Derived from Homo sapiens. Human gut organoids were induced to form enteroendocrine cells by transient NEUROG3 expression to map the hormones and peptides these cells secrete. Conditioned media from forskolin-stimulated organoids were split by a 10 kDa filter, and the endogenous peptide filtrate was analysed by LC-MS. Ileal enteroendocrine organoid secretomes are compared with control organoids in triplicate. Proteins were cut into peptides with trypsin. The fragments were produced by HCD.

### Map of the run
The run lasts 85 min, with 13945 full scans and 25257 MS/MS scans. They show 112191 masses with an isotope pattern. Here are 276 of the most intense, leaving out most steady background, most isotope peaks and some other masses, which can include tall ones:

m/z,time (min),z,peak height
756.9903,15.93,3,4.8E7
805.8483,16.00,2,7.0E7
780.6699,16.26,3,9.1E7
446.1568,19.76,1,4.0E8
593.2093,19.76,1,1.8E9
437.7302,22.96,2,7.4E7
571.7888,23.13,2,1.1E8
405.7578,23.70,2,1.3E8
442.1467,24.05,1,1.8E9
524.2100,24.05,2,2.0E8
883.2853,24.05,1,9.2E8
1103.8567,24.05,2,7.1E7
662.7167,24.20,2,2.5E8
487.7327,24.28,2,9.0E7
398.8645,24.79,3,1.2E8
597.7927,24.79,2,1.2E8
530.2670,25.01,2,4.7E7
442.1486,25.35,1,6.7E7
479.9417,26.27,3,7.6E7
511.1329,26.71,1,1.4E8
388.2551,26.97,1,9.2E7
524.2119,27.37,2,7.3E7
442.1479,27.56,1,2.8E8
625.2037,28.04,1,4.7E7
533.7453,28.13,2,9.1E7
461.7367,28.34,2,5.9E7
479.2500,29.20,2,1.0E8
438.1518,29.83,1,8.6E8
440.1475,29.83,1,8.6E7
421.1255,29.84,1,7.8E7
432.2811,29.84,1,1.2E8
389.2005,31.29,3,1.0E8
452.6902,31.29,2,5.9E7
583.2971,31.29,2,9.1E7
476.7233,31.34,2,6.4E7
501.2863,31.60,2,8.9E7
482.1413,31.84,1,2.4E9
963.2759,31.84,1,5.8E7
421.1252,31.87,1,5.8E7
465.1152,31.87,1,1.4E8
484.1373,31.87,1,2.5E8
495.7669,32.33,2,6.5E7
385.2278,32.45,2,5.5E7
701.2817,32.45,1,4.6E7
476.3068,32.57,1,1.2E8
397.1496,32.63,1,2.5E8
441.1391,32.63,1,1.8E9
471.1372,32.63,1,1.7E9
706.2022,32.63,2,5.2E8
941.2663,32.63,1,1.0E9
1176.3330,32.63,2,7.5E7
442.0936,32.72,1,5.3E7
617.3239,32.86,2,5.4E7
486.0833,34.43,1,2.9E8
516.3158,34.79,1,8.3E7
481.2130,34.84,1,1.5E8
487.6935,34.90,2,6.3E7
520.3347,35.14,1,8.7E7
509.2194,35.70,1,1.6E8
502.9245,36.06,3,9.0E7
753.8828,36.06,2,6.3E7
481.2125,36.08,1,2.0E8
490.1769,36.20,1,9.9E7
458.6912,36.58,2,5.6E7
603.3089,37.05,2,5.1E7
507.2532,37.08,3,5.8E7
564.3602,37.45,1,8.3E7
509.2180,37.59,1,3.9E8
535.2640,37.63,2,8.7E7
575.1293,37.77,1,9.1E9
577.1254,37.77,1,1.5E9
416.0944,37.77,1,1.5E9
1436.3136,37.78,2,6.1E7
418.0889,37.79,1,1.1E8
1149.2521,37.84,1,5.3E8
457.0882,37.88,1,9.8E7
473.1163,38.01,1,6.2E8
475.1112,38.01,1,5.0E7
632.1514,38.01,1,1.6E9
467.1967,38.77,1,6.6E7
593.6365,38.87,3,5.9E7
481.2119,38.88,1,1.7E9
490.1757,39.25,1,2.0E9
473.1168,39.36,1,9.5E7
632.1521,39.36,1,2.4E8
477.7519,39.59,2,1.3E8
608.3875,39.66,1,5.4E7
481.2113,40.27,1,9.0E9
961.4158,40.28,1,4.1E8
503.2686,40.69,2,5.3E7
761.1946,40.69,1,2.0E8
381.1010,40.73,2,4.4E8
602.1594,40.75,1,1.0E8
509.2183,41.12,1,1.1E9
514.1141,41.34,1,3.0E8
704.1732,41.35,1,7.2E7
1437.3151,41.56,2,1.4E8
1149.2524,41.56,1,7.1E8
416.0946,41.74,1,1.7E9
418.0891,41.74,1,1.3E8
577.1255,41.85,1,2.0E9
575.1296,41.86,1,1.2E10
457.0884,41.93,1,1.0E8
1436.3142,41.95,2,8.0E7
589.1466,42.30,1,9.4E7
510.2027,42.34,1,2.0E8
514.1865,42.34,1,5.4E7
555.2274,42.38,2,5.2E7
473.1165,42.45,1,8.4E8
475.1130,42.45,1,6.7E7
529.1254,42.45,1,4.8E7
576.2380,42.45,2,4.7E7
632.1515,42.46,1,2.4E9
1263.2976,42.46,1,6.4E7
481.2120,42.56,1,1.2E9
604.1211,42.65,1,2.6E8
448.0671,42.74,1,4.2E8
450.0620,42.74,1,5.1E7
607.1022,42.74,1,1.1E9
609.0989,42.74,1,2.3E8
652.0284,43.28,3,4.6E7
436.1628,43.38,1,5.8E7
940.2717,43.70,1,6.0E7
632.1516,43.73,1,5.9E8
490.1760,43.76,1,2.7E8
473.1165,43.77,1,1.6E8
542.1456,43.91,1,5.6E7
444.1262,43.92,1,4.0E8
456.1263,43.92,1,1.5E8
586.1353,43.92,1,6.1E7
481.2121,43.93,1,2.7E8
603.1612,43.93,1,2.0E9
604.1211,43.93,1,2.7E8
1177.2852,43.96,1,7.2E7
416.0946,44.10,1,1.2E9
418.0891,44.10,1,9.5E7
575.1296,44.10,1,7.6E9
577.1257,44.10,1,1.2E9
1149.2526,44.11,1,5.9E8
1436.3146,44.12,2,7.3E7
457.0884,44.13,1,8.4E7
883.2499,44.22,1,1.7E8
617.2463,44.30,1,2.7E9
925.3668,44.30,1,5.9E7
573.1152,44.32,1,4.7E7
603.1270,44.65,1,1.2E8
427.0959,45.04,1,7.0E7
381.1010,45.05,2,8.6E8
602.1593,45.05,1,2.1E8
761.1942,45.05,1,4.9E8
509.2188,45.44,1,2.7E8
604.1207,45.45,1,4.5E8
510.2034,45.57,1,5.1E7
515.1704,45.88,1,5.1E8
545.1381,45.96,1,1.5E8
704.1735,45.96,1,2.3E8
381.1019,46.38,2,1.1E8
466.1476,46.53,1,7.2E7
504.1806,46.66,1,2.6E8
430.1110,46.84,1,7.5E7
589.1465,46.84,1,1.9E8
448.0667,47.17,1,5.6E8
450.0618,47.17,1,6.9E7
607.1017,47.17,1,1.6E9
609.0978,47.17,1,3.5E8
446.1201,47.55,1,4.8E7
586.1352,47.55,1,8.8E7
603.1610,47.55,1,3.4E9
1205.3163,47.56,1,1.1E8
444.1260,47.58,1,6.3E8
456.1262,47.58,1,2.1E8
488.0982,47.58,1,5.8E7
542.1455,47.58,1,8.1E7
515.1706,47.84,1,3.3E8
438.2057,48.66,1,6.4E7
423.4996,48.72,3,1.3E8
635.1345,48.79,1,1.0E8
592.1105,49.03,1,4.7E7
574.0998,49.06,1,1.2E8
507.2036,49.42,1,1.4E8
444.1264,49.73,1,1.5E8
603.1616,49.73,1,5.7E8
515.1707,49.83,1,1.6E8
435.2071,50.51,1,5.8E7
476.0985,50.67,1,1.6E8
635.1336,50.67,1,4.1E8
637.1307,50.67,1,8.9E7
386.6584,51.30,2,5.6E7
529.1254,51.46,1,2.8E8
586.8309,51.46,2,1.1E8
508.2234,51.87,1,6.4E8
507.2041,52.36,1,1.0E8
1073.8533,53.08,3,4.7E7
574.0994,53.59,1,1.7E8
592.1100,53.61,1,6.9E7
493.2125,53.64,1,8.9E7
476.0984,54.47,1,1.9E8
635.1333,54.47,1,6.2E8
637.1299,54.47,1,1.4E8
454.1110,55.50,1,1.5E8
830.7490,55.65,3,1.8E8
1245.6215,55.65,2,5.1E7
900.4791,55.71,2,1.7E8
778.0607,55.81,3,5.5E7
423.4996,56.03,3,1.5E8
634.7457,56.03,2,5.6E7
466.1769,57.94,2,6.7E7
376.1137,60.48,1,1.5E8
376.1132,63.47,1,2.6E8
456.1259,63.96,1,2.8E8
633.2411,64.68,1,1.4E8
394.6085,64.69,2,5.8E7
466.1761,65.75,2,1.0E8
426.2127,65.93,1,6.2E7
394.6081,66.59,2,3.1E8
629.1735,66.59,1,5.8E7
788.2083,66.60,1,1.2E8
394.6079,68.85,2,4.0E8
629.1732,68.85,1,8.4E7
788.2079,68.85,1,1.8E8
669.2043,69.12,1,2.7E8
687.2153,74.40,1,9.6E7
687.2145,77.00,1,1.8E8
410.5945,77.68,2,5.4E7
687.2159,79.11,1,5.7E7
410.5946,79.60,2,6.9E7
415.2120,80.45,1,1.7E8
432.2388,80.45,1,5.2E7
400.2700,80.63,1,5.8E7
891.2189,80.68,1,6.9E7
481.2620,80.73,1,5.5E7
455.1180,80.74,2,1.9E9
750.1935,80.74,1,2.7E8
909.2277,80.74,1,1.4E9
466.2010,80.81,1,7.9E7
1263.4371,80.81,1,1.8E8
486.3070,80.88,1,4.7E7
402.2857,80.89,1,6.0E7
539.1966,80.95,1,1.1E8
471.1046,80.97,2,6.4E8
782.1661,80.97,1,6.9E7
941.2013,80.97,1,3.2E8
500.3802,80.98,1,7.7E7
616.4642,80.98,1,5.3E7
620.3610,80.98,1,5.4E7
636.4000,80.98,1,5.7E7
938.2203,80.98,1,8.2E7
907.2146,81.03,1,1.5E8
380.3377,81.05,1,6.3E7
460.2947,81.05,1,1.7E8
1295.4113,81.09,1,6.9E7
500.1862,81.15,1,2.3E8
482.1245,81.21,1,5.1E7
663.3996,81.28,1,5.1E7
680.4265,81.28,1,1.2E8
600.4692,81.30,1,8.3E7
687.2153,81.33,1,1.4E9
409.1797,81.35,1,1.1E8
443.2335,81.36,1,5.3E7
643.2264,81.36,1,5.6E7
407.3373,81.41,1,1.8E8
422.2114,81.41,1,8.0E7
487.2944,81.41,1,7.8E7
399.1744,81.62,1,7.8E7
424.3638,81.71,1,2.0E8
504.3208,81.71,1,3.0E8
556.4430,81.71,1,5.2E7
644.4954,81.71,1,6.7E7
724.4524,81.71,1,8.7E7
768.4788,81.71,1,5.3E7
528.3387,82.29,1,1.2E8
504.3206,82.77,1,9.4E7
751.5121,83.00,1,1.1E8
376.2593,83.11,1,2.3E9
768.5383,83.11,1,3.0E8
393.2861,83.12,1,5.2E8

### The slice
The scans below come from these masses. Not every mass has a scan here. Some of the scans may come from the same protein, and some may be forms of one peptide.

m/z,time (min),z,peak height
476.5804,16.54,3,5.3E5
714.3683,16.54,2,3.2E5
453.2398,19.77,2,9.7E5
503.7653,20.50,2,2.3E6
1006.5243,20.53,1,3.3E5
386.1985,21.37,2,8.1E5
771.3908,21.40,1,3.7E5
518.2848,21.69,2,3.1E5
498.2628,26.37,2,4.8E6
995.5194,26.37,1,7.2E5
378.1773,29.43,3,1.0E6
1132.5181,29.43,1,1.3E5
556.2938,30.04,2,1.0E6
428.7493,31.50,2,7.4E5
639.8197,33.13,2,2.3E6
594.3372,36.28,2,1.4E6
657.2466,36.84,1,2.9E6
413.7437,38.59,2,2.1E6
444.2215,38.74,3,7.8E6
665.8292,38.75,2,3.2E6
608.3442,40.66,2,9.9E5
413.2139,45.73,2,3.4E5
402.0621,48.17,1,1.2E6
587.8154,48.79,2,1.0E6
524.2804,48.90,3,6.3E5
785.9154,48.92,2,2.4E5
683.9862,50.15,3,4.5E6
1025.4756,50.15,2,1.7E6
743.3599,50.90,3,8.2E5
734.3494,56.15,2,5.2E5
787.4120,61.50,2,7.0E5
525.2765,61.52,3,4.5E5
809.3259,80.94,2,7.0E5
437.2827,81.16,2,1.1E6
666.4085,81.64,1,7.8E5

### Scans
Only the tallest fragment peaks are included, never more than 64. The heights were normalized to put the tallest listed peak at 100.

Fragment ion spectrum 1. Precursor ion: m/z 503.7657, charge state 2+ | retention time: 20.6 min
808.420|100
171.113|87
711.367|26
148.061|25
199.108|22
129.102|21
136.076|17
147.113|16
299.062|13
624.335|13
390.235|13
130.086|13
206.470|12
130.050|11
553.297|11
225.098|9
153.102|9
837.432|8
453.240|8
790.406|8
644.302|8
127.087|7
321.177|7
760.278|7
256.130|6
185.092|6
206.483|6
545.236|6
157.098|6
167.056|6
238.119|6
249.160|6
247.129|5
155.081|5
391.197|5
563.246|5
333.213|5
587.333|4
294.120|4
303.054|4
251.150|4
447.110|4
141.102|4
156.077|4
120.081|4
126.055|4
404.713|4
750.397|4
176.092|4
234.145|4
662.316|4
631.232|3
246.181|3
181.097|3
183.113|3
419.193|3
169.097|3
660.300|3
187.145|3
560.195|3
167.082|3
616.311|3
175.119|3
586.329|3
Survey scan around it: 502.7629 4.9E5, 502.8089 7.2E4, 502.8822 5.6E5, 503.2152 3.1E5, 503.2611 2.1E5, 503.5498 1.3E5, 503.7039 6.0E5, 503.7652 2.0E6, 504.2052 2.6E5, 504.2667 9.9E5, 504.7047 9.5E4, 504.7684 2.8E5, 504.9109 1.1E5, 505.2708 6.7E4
Interpretation: TPPSAYGSVK (high, 99%)
Assigned peaks: 808.420 is y8; 171.113 is a2; 711.367 is y7; 199.108 is b2; 129.102 is y1-H2O; 136.076 is imm Y; 147.113 is y1; 624.335 is y6; 390.235 is y4; 130.086 is y1-NH3; 553.297 is y5; 453.240 is y9^2+; 790.406 is y8-H2O; 256.130 is internal PSA; 185.092 is internal PS; 157.098 is internal PS-CO; 238.119 is internal PSA-H2O; 563.246 is internal PSAYGS; 333.213 is y3; 404.713 is y8^2+; 246.181 is y2; 181.097 is b2-H2O; 419.193 is internal PSAY; 167.082 is internal PS-H2O

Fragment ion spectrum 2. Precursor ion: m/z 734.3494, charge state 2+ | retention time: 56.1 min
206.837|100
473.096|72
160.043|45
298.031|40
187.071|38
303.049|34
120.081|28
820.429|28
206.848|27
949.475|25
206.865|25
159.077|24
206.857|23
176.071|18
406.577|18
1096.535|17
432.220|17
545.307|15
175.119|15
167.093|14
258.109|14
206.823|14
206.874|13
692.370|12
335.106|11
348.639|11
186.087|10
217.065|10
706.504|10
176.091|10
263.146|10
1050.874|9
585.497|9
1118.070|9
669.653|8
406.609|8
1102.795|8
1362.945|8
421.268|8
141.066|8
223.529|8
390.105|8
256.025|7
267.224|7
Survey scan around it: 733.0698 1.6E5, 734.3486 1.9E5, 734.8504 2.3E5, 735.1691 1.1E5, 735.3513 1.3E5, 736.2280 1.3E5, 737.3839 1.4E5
Interpretation: DAANFEQFLQER (high, 99%)
Assigned peaks: 187.071 is b2; 120.081 is imm F; 820.429 is y6; 949.475 is y7; 159.077 is a2; 1096.535 is y8; 432.220 is y3; 545.307 is y4; 175.119 is y1; 258.109 is b3; 692.370 is y5

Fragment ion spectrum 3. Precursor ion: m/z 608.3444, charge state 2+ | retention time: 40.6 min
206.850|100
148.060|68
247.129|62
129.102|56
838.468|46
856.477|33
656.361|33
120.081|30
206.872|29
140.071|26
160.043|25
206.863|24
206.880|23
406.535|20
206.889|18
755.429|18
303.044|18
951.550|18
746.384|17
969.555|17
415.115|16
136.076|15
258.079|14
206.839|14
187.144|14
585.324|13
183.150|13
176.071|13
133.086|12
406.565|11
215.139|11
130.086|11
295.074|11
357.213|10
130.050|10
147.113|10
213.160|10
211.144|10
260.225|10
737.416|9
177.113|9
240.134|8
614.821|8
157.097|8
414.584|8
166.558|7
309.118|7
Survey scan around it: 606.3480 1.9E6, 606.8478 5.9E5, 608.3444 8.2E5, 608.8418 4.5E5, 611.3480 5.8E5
Interpretation: KEVVEAVTIVE (high, 99%)
Assigned peaks: 148.060 is y1; 247.129 is y2; 838.468 is b8-H2O; 856.477 is b8; 656.361 is b6; 755.429 is b7; 951.550 is b9-H2O; 969.555 is b9; 585.324 is b5; 357.213 is b3; 130.050 is y1-H2O; 737.416 is b7-H2O; 240.134 is b2-H2O

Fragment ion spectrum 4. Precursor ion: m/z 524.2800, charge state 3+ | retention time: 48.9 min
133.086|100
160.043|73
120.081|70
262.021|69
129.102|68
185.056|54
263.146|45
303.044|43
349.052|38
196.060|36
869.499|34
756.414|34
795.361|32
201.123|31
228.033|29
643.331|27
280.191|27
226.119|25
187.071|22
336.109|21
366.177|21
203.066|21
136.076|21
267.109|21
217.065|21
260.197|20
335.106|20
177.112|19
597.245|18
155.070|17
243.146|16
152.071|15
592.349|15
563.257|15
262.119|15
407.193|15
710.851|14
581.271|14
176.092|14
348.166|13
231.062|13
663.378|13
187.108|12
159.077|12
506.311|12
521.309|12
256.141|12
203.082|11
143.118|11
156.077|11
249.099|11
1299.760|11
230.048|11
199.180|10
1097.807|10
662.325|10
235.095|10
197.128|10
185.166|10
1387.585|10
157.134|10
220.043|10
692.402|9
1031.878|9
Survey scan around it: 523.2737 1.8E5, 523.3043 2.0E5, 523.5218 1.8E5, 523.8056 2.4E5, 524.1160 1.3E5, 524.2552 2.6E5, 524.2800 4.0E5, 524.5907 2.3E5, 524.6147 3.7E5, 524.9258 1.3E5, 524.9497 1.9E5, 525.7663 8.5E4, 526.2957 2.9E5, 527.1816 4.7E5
Interpretation: EHVQSVDIAAFNKI (high, 99%)
Assigned peaks: 120.081 is imm F; 795.361 is b7; 366.177 is b3; 267.109 is b2; 260.197 is y2; 592.349 is y5; 563.257 is b5-H2O; 581.271 is b5; 348.166 is b3-H2O; 663.378 is y6; 521.309 is y4; 249.099 is b2-H2O; 662.325 is b6-H2O

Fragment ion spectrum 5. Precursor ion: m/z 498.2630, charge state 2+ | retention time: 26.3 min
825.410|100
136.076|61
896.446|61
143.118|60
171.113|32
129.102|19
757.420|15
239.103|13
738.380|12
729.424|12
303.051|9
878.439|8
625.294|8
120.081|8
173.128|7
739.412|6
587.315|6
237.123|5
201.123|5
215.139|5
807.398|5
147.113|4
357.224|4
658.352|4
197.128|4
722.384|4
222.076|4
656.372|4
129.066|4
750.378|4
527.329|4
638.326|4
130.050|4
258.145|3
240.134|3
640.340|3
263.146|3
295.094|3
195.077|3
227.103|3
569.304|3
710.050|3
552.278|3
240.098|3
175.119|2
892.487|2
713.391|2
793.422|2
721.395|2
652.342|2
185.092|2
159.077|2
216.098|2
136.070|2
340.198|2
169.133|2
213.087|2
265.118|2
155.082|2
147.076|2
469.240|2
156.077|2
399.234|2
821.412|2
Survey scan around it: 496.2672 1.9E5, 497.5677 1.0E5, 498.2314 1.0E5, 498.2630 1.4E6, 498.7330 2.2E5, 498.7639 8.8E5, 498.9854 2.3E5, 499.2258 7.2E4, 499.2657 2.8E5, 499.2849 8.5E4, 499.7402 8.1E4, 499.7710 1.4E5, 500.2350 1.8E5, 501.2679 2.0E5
Interpretation: VASLRETYG (high, 99%)
Assigned peaks: 825.410 is y7; 136.076 is imm Y; 896.446 is y8; 143.118 is a2; 171.113 is b2; 757.420 is b7; 239.103 is y2; 738.380 is y6; 729.424 is a7; 878.439 is y8-H2O; 625.294 is y5; 173.128 is internal SL-CO; 739.412 is b7-H2O; 237.123 is internal TY-CO; 201.123 is internal SL; 807.398 is y7-H2O; 357.224 is internal SLR; 656.372 is b6; 527.329 is b5; 258.145 is b3; 240.134 is b3-H2O; 159.077 is internal AS; 265.118 is internal TY; 399.234 is internal LRE

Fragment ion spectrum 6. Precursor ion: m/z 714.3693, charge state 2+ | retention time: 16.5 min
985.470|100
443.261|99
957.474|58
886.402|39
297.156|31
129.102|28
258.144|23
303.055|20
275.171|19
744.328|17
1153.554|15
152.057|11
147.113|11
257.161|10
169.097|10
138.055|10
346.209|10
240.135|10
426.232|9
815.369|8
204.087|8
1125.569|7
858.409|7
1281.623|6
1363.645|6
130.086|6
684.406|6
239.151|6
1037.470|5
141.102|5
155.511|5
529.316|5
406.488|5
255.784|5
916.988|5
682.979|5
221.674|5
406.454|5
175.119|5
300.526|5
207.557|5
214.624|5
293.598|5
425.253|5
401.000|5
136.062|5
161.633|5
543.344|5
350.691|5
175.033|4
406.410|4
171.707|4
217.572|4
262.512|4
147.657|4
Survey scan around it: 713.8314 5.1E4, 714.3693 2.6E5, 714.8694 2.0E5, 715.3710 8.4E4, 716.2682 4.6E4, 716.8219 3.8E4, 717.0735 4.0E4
Interpretation: TGGRGAEDAAVPAQK (high, 99%)
Assigned peaks: 985.470 is b11; 443.261 is y4; 957.474 is a11; 886.402 is b10; 297.156 is internal PAQ; 129.102 is y1-H2O; 258.144 is y2-NH3; 275.171 is y2; 744.328 is b8; 1153.554 is b13; 147.113 is y1; 257.161 is y2-H2O; 169.097 is internal PA; 346.209 is y3; 426.232 is y4-NH3; 815.369 is b9; 1125.569 is a13; 858.409 is a10; 1281.623 is b14; 130.086 is y1-NH3; 684.406 is y7; 141.102 is internal PA-CO; 425.253 is y4-H2O

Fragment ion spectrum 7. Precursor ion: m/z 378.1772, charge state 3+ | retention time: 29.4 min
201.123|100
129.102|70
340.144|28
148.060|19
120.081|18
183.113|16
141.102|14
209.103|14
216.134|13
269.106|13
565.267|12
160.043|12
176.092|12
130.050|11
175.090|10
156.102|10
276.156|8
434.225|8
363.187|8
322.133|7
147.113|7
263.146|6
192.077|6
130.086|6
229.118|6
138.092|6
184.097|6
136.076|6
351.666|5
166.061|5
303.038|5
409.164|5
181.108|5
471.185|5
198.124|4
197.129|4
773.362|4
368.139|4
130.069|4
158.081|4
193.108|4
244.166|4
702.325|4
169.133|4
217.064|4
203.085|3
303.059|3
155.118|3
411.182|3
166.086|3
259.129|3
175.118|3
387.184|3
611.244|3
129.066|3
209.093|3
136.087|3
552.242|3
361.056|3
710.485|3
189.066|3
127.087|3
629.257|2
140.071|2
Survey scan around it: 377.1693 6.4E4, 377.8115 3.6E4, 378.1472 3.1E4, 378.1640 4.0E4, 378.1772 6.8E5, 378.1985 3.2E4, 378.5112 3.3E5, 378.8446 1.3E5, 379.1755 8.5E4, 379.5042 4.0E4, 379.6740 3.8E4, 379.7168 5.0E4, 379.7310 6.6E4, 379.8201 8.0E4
Interpretation: DLMAHMASKE (high, 99%)
Assigned peaks: 201.123 is a2; 340.144 is internal MAH; 148.060 is y1; 209.103 is y4-NH3^2+; 565.267 is y5; 130.050 is y1-H2O; 276.156 is y2; 434.225 is y4; 363.187 is y3; 229.118 is b2; 351.666 is y6^2+; 471.185 is internal MAHM; 773.362 is y7; 130.069 is y2-NH3^2+; 702.325 is y6; 411.182 is internal AHMA; 259.129 is y2-NH3; 387.184 is y7^2+

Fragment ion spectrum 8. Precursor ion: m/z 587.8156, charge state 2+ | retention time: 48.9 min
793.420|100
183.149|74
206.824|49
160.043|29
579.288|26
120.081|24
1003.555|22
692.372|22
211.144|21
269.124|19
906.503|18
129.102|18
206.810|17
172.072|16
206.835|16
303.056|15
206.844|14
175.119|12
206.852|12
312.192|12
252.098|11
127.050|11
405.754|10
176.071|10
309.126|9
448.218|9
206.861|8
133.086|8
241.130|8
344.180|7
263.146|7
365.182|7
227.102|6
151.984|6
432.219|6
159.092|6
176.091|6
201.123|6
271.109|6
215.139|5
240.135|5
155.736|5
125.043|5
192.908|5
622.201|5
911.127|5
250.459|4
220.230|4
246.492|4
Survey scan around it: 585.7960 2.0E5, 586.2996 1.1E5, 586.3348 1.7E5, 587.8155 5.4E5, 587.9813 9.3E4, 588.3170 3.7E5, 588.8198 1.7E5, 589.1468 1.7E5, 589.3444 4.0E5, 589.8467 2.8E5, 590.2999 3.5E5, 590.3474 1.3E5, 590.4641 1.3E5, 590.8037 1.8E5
Interpretation: GNPITIFQER (high, 99%)
Assigned peaks: 793.420 is y6; 183.149 is internal PI-CO; 579.288 is y4; 120.081 is imm F; 1003.555 is y8; 692.372 is y5; 211.144 is internal PI; 269.124 is b3; 906.503 is y7; 172.072 is b2; 175.119 is y1; 312.192 is internal PIT; 252.098 is b3-NH3; 241.130 is a3; 365.182 is b4-NH3; 432.219 is y3; 215.139 is internal IT

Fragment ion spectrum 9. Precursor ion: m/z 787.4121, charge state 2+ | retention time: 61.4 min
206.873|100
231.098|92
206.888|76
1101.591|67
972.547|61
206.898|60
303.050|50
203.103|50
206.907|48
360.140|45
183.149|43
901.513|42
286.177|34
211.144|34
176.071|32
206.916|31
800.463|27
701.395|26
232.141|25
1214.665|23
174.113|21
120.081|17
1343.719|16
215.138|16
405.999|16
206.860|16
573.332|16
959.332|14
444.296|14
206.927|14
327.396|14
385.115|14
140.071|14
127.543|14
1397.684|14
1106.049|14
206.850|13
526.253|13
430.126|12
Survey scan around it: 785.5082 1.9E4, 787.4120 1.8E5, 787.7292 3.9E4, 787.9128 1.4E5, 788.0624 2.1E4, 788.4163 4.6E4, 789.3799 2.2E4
Interpretation: TEELEATVQEVLGR (high, 99%)
Assigned peaks: 231.098 is b2; 1101.591 is y10; 972.547 is y9; 203.103 is a2; 360.140 is b3; 901.513 is y8; 800.463 is y7; 701.395 is y6; 232.141 is y2; 1214.665 is y11; 1343.719 is y12; 573.332 is y5; 444.296 is y4

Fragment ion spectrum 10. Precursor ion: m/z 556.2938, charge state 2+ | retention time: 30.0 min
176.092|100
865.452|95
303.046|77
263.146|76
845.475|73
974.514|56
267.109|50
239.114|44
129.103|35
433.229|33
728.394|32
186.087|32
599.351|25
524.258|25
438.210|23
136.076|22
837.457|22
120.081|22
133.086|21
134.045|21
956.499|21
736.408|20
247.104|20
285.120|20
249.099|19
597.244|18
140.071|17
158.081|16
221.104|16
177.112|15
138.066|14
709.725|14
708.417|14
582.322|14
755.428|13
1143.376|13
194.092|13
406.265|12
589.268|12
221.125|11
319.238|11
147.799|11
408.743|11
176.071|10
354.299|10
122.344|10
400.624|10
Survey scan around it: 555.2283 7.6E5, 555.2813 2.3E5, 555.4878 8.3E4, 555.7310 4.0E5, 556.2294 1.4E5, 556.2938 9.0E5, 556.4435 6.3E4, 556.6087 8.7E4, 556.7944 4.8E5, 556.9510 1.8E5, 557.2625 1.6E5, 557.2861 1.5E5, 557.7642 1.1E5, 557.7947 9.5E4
Interpretation: HETRLVEID (high, 99%)
Assigned peaks: 865.452 is b7; 845.475 is y7; 974.514 is y8; 267.109 is b2; 239.114 is a2; 433.229 is b7^2+; 524.258 is b4; 837.457 is a7; 134.045 is y1; 956.499 is y8-H2O; 736.408 is b6; 249.099 is b2-H2O; 708.417 is a6

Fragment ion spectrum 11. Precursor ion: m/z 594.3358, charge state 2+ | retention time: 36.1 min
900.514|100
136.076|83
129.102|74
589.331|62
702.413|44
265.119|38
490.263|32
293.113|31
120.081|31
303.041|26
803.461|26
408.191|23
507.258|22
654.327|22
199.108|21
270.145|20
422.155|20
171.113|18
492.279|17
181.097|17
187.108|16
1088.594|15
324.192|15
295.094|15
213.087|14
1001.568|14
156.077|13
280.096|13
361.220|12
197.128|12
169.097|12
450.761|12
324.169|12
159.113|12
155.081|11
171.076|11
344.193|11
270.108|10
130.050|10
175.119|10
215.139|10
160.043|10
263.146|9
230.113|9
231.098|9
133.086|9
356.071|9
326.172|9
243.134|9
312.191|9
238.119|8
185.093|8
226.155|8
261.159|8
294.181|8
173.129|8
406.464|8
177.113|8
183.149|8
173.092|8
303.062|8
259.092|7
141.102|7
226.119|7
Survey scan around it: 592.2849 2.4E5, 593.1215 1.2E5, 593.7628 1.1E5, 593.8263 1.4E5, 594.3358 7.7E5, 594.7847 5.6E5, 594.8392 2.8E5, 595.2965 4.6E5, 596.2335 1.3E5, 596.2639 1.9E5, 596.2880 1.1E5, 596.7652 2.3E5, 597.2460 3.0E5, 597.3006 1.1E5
Interpretation: VSTPTLVEVSR (high, 99%)
Assigned peaks: 900.514 is y8; 589.331 is y5; 702.413 is y6; 490.263 is y4; 803.461 is y7; 270.145 is b3-H2O; 492.279 is y9-H2O^2+; 187.108 is b2; 1088.594 is y10; 1001.568 is y9; 361.220 is y3; 169.097 is b2-H2O; 450.761 is y8^2+; 159.113 is a2; 344.193 is y3-NH3; 175.119 is y1; 312.191 is internal PTL; 294.181 is internal PTL-H2O

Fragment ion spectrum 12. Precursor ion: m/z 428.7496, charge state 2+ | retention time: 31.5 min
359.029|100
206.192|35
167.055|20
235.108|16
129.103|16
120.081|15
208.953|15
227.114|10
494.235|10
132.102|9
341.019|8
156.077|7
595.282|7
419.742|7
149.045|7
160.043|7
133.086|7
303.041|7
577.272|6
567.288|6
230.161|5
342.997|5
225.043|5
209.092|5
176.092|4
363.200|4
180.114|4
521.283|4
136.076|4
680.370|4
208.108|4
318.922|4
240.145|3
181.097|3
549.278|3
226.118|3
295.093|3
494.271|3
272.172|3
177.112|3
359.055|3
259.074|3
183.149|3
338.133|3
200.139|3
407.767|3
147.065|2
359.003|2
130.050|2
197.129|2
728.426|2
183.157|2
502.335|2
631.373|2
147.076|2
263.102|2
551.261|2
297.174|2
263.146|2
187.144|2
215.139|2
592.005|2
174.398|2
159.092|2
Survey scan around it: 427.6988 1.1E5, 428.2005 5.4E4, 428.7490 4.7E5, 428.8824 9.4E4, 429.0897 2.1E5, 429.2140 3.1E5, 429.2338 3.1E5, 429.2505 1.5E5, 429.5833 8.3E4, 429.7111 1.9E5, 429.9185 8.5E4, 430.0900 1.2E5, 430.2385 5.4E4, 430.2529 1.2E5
Interpretation: QPERTIL (low, 55%)
Assigned peaks: 494.235 is b4-NH3; 132.102 is y1; 595.282 is b5-NH3; 419.742 is p-H2O^2+; 209.092 is b2-NH3; 363.200 is b6^2+; 208.108 is b2-H2O; 226.118 is b2; 338.133 is b3-NH3; 728.426 is y6; 502.335 is y4; 631.373 is y5

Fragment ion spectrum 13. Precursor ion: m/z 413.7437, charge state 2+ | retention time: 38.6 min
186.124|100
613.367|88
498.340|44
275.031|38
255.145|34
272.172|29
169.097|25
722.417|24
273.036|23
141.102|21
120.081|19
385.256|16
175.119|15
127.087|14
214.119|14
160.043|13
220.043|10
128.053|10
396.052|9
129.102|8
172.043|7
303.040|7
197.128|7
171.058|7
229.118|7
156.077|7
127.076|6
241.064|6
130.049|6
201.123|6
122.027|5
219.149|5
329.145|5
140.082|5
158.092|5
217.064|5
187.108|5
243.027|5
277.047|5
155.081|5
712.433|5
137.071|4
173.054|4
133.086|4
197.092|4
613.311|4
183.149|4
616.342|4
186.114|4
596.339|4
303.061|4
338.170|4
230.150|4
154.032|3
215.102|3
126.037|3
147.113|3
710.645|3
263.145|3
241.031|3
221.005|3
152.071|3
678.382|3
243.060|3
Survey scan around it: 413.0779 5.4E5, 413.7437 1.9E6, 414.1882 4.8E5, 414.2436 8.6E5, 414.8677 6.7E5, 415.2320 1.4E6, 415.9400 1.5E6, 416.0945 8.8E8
Interpretation: NVDLLPR (high, 99%)
Assigned peaks: 186.124 is a2; 613.367 is y5; 498.340 is y4; 255.145 is y2-NH3; 272.172 is y2; 385.256 is y3; 175.119 is y1; 214.119 is b2; 229.118 is internal DL; 201.123 is internal DL-CO; 329.145 is b3; 158.092 is y1-NH3; 187.108 is internal VD-CO; 712.433 is y6; 197.092 is b2-NH3; 596.339 is y5-NH3; 215.102 is internal VD

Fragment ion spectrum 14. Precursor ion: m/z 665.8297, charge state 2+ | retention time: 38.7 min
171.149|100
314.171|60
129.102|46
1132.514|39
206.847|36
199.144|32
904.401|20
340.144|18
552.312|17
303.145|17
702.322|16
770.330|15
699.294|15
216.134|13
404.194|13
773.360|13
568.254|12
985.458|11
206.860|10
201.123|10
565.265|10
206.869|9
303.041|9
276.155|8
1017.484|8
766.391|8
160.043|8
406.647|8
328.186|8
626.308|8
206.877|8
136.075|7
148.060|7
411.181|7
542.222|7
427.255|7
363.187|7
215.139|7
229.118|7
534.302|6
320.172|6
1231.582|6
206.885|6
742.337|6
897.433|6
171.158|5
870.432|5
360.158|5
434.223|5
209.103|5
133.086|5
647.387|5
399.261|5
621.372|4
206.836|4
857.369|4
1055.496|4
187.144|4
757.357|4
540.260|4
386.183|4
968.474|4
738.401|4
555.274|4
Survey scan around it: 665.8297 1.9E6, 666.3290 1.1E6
Compared with scan 7, the neutral mass is about 198.14 Da heavier. The peaks in common include scan 7's y1, y2, y3, y4, y5, y6 and y7. Shifted by that mass: that scan's b2 to 427.255 (b4 here).
Interpretation: VVDLMAHMASKE (high, 99%)
Assigned peaks: 171.149 is a2; 314.171 is b3; 1132.514 is y10; 199.144 is b2; 904.401 is y8; 340.144 is internal MAH; 702.322 is y6; 216.134 is internal SK; 773.360 is y7; 201.123 is internal DL-CO; 565.265 is y5; 276.155 is y2; 1017.484 is y9; 766.391 is b7; 328.186 is internal VDL; 148.060 is y1; 411.181 is internal AHMA; 427.255 is b4; 363.187 is y3; 229.118 is internal DL; 1231.582 is y11; 897.433 is b8; 360.158 is internal DLM; 434.223 is y4; 209.103 is internal AH; 399.261 is a4; 1055.496 is b10; 968.474 is b9; 738.401 is a7

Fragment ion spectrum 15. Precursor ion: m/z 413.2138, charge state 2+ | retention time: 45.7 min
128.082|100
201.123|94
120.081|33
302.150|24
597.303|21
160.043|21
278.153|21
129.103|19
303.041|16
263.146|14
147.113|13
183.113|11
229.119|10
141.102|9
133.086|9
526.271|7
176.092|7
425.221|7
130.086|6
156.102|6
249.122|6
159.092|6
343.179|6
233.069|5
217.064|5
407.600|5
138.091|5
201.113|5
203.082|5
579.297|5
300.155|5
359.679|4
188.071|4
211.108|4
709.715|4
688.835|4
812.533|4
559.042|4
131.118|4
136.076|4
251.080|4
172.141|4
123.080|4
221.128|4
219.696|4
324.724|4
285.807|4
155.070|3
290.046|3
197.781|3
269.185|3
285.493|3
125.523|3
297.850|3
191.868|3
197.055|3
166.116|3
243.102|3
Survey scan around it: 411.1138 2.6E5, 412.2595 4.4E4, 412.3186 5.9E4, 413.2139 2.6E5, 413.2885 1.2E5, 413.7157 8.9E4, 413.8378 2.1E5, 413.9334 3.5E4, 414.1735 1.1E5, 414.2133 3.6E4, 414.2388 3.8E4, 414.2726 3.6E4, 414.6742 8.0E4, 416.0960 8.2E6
Interpretation: DLATFMK (high, 98%)
Assigned peaks: 201.123 is a2; 120.081 is imm F; 597.303 is y5; 278.153 is y2; 129.103 is y1-H2O; 147.113 is y1; 229.119 is b2; 526.271 is y4; 425.221 is y3; 130.086 is y1-NH3; 579.297 is y5-H2O; 300.155 is b3; 211.108 is b2-H2O

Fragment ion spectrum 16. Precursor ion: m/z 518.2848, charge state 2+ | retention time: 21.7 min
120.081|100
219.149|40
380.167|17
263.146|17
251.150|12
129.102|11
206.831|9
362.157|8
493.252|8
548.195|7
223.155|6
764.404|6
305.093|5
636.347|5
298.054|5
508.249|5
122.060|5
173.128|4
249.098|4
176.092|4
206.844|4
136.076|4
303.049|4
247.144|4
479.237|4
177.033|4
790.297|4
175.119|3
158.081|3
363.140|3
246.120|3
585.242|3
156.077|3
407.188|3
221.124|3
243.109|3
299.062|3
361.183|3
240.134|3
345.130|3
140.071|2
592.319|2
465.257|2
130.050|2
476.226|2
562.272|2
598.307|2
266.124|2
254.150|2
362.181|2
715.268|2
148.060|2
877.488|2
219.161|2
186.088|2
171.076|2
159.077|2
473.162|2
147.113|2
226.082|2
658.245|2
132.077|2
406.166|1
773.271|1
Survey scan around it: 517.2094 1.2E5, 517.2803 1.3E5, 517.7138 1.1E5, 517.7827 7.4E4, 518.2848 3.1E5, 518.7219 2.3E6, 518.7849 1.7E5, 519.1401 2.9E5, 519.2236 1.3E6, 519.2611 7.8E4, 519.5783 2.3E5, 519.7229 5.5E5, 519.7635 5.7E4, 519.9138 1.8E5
Interpretation: ASLQKFGER (low, 40%); ASIQKFGER (low, 40%)
I/L variants: identical fragment masses.
Assigned peaks (best match): 120.081 is imm F; 764.404 is y6; 636.347 is y5; 508.249 is y4; 175.119 is y1; 361.183 is y3; 254.150 is b3-H2O; 877.488 is y7; 159.077 is b2

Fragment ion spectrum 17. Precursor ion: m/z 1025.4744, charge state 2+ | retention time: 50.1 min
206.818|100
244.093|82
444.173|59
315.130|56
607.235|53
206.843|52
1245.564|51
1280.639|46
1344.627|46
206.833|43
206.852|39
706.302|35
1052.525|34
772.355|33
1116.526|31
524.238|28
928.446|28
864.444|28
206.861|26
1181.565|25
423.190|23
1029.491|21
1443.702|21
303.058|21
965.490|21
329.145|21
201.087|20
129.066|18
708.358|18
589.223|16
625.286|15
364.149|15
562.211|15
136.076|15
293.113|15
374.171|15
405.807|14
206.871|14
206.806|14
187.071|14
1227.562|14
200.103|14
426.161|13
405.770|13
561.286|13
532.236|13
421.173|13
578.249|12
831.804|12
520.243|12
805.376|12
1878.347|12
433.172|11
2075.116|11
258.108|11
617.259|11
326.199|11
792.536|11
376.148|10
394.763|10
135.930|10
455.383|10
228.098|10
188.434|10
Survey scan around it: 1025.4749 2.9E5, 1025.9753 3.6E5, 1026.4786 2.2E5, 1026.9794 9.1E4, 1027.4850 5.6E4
Interpretation: DAGAEYVVESTGVFTTM[+15.9949]EK (high, 99%)
Assigned peaks: 244.093 is b3; 444.173 is b5; 315.130 is b4; 607.235 is b6; 1245.564 is y11; 1280.639 is y12-CH4SO; 1344.627 is y12; 706.302 is b7; 1052.525 is y10-CH4SO; 772.355 is y6; 1116.526 is y10; 524.238 is y4; 928.446 is y8; 864.444 is y8-CH4SO; 1181.565 is y11-CH4SO; 423.190 is y3; 1029.491 is y9; 1443.702 is y13; 965.490 is y9-CH4SO; 329.145 is internal AGAE; 201.087 is internal AE; 129.066 is internal AG; 708.358 is y6-CH4SO; 589.223 is b6-H2O; 625.286 is y5; 364.149 is internal AEY; 136.076 is imm Y; 293.113 is internal EY; 187.071 is b2; 1227.562 is y11-H2O; 200.103 is internal AGA; 426.161 is b5-H2O; 561.286 is y5-CH4SO; 421.173 is internal GAEY; 805.376 is b8; 258.108 is internal GAE

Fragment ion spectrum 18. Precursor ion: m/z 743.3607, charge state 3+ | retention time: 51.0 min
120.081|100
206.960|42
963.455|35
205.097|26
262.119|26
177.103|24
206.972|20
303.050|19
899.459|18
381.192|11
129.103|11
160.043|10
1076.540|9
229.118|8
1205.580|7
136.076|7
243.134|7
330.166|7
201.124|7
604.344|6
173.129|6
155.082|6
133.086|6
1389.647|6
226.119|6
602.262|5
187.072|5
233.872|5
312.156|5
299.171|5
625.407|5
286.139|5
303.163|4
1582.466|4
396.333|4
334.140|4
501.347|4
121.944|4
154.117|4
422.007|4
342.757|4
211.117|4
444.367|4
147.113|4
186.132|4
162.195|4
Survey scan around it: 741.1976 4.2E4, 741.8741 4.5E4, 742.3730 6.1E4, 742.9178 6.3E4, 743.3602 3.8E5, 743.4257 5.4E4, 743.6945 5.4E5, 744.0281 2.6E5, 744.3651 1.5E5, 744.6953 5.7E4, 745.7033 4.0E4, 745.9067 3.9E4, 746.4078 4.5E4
Interpretation: FGGFGEVESIELPM[+15.9949]DNKTNK (fairly high, 90%)
Assigned peaks: 120.081 is imm F; 963.455 is y8; 205.097 is b2; 262.119 is b3; 177.103 is a2; 899.459 is y8-CH4SO; 129.103 is y1-H2O; 1076.540 is y9; 229.118 is internal EV; 1205.580 is y10; 243.134 is internal IE; 330.166 is internal ESI; 201.124 is internal SI; 604.344 is y5; 173.129 is internal SI-CO; 602.262 is internal PM[+15.9949]DNK; 187.072 is internal GE; 312.156 is internal ESI-H2O; 286.139 is internal GEV; 334.140 is internal FGE; 147.113 is y1

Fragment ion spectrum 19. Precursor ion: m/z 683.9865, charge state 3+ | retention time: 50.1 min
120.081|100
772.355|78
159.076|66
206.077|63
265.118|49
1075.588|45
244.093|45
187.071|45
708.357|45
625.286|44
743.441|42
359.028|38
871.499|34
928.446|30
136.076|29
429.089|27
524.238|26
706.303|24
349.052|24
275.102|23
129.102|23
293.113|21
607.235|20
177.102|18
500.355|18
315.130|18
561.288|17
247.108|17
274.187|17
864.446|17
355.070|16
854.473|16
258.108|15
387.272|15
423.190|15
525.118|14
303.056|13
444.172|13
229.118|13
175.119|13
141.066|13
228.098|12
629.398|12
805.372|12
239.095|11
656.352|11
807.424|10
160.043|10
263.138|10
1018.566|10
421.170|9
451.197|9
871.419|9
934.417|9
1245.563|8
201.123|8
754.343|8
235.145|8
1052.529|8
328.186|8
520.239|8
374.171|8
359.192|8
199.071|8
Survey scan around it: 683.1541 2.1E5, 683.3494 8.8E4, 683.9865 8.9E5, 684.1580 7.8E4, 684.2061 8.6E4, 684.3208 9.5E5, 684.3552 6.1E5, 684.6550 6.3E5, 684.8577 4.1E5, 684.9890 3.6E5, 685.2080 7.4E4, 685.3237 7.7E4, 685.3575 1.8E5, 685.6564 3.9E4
Same neutral mass as scan 17, in a different charge state and at about the same time. The peaks in common include that scan's b7, b8, y3, y4, y5, y6, y8 and y11.
Interpretation: DAGAEYVVESTGVFTTM[+15.9949]EK (high, 99%)
Assigned peaks: 120.081 is imm F; 772.355 is y6; 159.076 is a2; 265.118 is internal EY-CO; 244.093 is b3; 187.071 is b2; 708.357 is y6-CH4SO; 625.286 is y5; 928.446 is y8; 136.076 is imm Y; 524.238 is y4; 706.303 is b7; 275.102 is internal EY-H2O; 129.102 is y1-H2O; 293.113 is internal EY; 607.235 is b6; 315.130 is b4; 561.288 is y5-CH4SO; 864.446 is y8-CH4SO; 258.108 is internal GAE; 423.190 is y3; 444.172 is b5; 229.118 is internal VE; 805.372 is b8; 807.424 is y7-CH4SO; 263.138 is internal YV; 421.170 is internal GAEY; 871.419 is y7; 934.417 is b9; 1245.563 is y11; 201.123 is internal VE-CO; 754.343 is y6-H2O; 235.145 is internal YV-CO; 1052.529 is y10-CH4SO; 328.186 is internal VVE; 359.192 is y3-CH4SO

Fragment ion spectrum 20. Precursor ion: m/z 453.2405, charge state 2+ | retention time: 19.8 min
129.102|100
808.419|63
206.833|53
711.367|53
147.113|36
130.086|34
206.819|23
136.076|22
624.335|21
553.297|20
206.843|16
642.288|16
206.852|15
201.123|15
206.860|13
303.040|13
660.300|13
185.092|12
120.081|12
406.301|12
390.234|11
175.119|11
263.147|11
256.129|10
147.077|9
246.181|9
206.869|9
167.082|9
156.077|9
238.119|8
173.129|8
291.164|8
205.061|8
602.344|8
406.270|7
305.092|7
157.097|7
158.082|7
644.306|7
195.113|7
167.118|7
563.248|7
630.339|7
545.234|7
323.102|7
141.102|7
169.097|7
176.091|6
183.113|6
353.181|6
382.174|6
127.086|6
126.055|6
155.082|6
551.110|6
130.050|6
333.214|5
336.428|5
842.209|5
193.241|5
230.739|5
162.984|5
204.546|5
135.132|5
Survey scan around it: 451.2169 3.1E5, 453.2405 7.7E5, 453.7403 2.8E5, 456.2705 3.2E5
Compared with scan 1, this peptide measures about 101.05 Da lighter. The peaks in common include that scan's y1, y2, y3, y4, y5, y6, y7 and y8.
Interpretation: PPSAYGSVK (high, 99%)
Assigned peaks: 129.102 is y1-H2O; 808.419 is y8; 711.367 is y7; 147.113 is y1; 130.086 is y1-NH3; 136.076 is imm Y; 624.335 is y6; 553.297 is y5; 642.288 is b7-H2O; 660.300 is b7; 390.234 is y4; 256.129 is internal PSA; 246.181 is y2; 238.119 is internal PSA-H2O; 195.113 is b2; 167.118 is a2; 563.248 is internal PSAYGS; 353.181 is b4; 333.214 is y3

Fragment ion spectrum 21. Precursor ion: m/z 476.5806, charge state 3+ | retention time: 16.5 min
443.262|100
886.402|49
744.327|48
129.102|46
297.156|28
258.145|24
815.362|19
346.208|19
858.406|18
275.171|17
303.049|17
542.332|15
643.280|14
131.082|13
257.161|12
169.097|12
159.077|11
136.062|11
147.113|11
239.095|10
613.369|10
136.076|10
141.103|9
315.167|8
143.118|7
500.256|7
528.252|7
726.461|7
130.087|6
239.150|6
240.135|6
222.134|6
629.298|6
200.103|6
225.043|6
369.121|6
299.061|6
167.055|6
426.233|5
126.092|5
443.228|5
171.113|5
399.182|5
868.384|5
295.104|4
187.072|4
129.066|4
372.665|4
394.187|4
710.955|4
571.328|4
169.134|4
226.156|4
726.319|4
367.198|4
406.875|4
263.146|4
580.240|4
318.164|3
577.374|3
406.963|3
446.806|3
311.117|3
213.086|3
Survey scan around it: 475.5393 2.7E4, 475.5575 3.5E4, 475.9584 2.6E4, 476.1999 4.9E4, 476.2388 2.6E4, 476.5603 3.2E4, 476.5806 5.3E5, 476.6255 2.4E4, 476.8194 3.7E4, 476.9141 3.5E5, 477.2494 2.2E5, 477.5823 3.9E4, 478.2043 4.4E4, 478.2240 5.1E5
The same neutral mass as scan 6, in a different charge state and at about the same time. The peaks in common include that scan's b8, b9, b10, y1, y2, y3 and y4.
Interpretation: TGGRGAEDAAVPAQK (high, 99%)
Assigned peaks: 443.262 is y4; 886.402 is b10; 744.327 is b8; 129.102 is y1-H2O; 297.156 is internal PAQ; 258.145 is y2-NH3; 815.362 is b9; 346.208 is y3; 858.406 is a10; 275.171 is y2; 542.332 is y5; 131.082 is a2; 257.161 is y2-H2O; 169.097 is internal PA; 159.077 is b2; 147.113 is y1; 613.369 is y6; 141.103 is internal PA-CO; 143.118 is internal AV-CO; 500.256 is b6; 130.087 is y1-NH3; 222.134 is y4^2+; 629.298 is b7; 200.103 is internal AQ; 426.233 is y4-NH3; 171.113 is internal AV; 399.182 is b9-H2O^2+; 868.384 is b10-H2O; 187.072 is internal DA; 129.066 is internal GA; 372.665 is b8^2+; 726.319 is b8-H2O

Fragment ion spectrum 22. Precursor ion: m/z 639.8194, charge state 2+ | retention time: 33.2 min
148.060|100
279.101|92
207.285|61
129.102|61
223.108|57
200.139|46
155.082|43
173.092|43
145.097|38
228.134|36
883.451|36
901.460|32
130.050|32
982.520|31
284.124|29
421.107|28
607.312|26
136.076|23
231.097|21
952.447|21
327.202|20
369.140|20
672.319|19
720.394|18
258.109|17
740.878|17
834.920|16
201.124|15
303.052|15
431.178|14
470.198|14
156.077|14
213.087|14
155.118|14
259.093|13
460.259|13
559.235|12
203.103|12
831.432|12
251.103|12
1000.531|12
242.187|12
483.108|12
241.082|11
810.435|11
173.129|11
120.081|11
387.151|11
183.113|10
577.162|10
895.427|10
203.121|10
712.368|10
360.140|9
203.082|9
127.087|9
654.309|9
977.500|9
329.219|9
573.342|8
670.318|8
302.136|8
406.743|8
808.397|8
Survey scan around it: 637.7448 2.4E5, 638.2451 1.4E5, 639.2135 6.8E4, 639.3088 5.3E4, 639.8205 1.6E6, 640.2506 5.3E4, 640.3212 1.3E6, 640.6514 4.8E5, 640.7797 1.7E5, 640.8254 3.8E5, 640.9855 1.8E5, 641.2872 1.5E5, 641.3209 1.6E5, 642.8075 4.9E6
Interpretation: ATEEQLKTVME (high, 99%)
Assigned peaks: 148.060 is y1; 279.101 is y2; 155.082 is b2-H2O; 173.092 is b2; 145.097 is a2; 883.451 is b8-H2O; 901.460 is b8; 130.050 is y1-H2O; 982.520 is b9-H2O; 284.124 is b3-H2O; 607.312 is y5; 231.097 is internal TE; 369.140 is internal EEQ-H2O; 672.319 is b6; 720.394 is y6; 258.109 is internal EQ; 201.124 is internal TV; 431.178 is b4; 213.087 is internal TE-H2O; 259.093 is internal EE; 460.259 is internal KTVM; 559.235 is b5; 203.103 is internal TE-CO; 831.432 is y7-NH3; 1000.531 is b9; 242.187 is internal LK; 241.082 is internal EE-H2O; 173.129 is internal TV-CO; 387.151 is internal EEQ; 183.113 is internal TV-H2O; 360.140 is internal TEE; 654.309 is b6-H2O; 977.500 is y8; 329.219 is internal KTV; 302.136 is b3

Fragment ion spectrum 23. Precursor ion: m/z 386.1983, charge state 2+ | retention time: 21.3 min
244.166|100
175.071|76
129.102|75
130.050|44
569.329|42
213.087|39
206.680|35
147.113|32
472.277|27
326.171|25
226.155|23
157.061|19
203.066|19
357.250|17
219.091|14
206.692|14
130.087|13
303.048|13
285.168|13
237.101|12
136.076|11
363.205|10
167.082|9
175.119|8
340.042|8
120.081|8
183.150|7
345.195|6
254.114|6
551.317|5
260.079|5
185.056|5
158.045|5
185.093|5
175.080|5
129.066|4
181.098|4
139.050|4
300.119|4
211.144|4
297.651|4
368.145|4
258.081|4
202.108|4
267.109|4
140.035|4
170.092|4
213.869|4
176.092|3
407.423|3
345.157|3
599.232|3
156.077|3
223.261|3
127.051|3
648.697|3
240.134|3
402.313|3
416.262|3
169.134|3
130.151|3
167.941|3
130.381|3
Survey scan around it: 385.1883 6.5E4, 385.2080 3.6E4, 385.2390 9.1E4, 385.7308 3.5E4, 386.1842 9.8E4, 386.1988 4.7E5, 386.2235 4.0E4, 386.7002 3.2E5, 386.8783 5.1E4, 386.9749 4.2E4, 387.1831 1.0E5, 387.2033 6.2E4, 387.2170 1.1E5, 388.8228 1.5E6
Interpretation: DSPDLPK (high, 98%)
Assigned peaks: 244.166 is y2; 175.071 is a2; 129.102 is y1-H2O; 569.329 is y5; 213.087 is internal PD; 147.113 is y1; 472.277 is y4; 326.171 is internal PDL; 226.155 is y2-H2O; 203.066 is b2; 357.250 is y3; 130.087 is y1-NH3; 285.168 is y5^2+; 167.082 is internal SP-H2O; 183.150 is internal LP-CO; 551.317 is y5-H2O; 185.056 is b2-H2O; 185.093 is internal SP; 300.119 is b3; 211.144 is internal LP

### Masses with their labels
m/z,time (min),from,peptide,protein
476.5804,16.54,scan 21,TGGRGAEDAAVPAQK,VWA2
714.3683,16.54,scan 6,TGGRGAEDAAVPAQK,VWA2
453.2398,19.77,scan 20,PPSAYGSVK,ANXA2 (or a close relative)
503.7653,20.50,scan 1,TPPSAYGSVK,ANXA2 (or a close relative)
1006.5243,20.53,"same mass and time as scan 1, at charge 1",TPPSAYGSVK,ANXA2 (or a close relative)
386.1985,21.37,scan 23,DSPDLPK,"ALB of Bos taurus, a contaminant"
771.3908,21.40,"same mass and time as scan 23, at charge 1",DSPDLPK,"ALB of Bos taurus, a contaminant"
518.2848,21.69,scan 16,ASLQKFGER (I or L uncertain),"ALB of Bos taurus, a contaminant"
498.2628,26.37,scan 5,VASLRETYG,"ALB of Bos taurus, a contaminant"
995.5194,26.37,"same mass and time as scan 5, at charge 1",VASLRETYG,"ALB of Bos taurus, a contaminant"
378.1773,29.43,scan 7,DLMAHMASKE,GAPDH
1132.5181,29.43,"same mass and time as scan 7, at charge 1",DLMAHMASKE,GAPDH
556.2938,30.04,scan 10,HETRLVEID,LMNA
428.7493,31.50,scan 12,QPERTIL (uncertain),"MSLN, if the peptide is right"
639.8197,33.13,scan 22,ATEEQLKTVME,"ALB of Bos taurus, a contaminant"
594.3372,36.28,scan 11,VSTPTLVEVSR,"ALB of Bos taurus, a contaminant"
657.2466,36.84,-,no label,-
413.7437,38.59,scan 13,NVDLLPR,MSLN
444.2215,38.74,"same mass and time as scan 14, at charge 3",VVDLMAHMASKE,GAPDH
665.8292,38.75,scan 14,VVDLMAHMASKE,GAPDH
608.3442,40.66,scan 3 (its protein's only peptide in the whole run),KEVVEAVTIVE,RPL3 (rests on one peptide)
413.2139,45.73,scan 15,DLATFMK,MSLN
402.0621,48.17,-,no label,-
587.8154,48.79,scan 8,GNPITIFQER,GAPDH
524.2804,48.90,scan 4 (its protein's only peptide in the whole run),EHVQSVDIAAFNKI,EEF1D (rests on one peptide)
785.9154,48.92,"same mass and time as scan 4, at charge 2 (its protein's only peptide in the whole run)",EHVQSVDIAAFNKI,EEF1D (rests on one peptide)
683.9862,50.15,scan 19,DAGAEYVVESTGVFTTM[+15.9949]EK,GAPDH
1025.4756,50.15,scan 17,DAGAEYVVESTGVFTTM[+15.9949]EK,GAPDH
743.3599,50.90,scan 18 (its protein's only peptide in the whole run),FGGFGEVESIELPM[+15.9949]DNKTNK,HNRNPD (rests on one peptide)
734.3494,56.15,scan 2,DAANFEQFLQER,RPL22
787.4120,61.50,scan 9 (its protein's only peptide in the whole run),TEELEATVQEVLGR,SMIM22 (rests on one peptide)
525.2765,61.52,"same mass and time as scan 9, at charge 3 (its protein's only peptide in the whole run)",TEELEATVQEVLGR,SMIM22 (rests on one peptide)
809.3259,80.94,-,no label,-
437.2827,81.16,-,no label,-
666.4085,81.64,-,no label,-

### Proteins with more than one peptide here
- Scans 1 and 20: 2 peptides of Annexin A2 (ANXA2, P07355). These scans cover residues 19-28 of its 339 residues. Each could also come from a close relative.
- Scans 5, 11, 16, 22 and 23: 5 peptides of Albumin (ALB, P02769, Bos taurus), a common contaminant. These scans cover residues 101-109, 132-138, 224-232, 441-451 and 562-572 of its 607 residues.
- Scans 7, 8, 14, 17 and 19: 4 peptides of Glyceraldehyde-3-phosphate dehydrogenase (GAPDH, P04406). These scans cover residues 71-80, 89-107 and 324-335 of its 335 residues.
- Scans 13 and 15: 2 peptides of Mesothelin (MSLN, Q13421). These scans cover residues 148-154 and 527-533 of its 630 residues. Scan 12 may belong here too.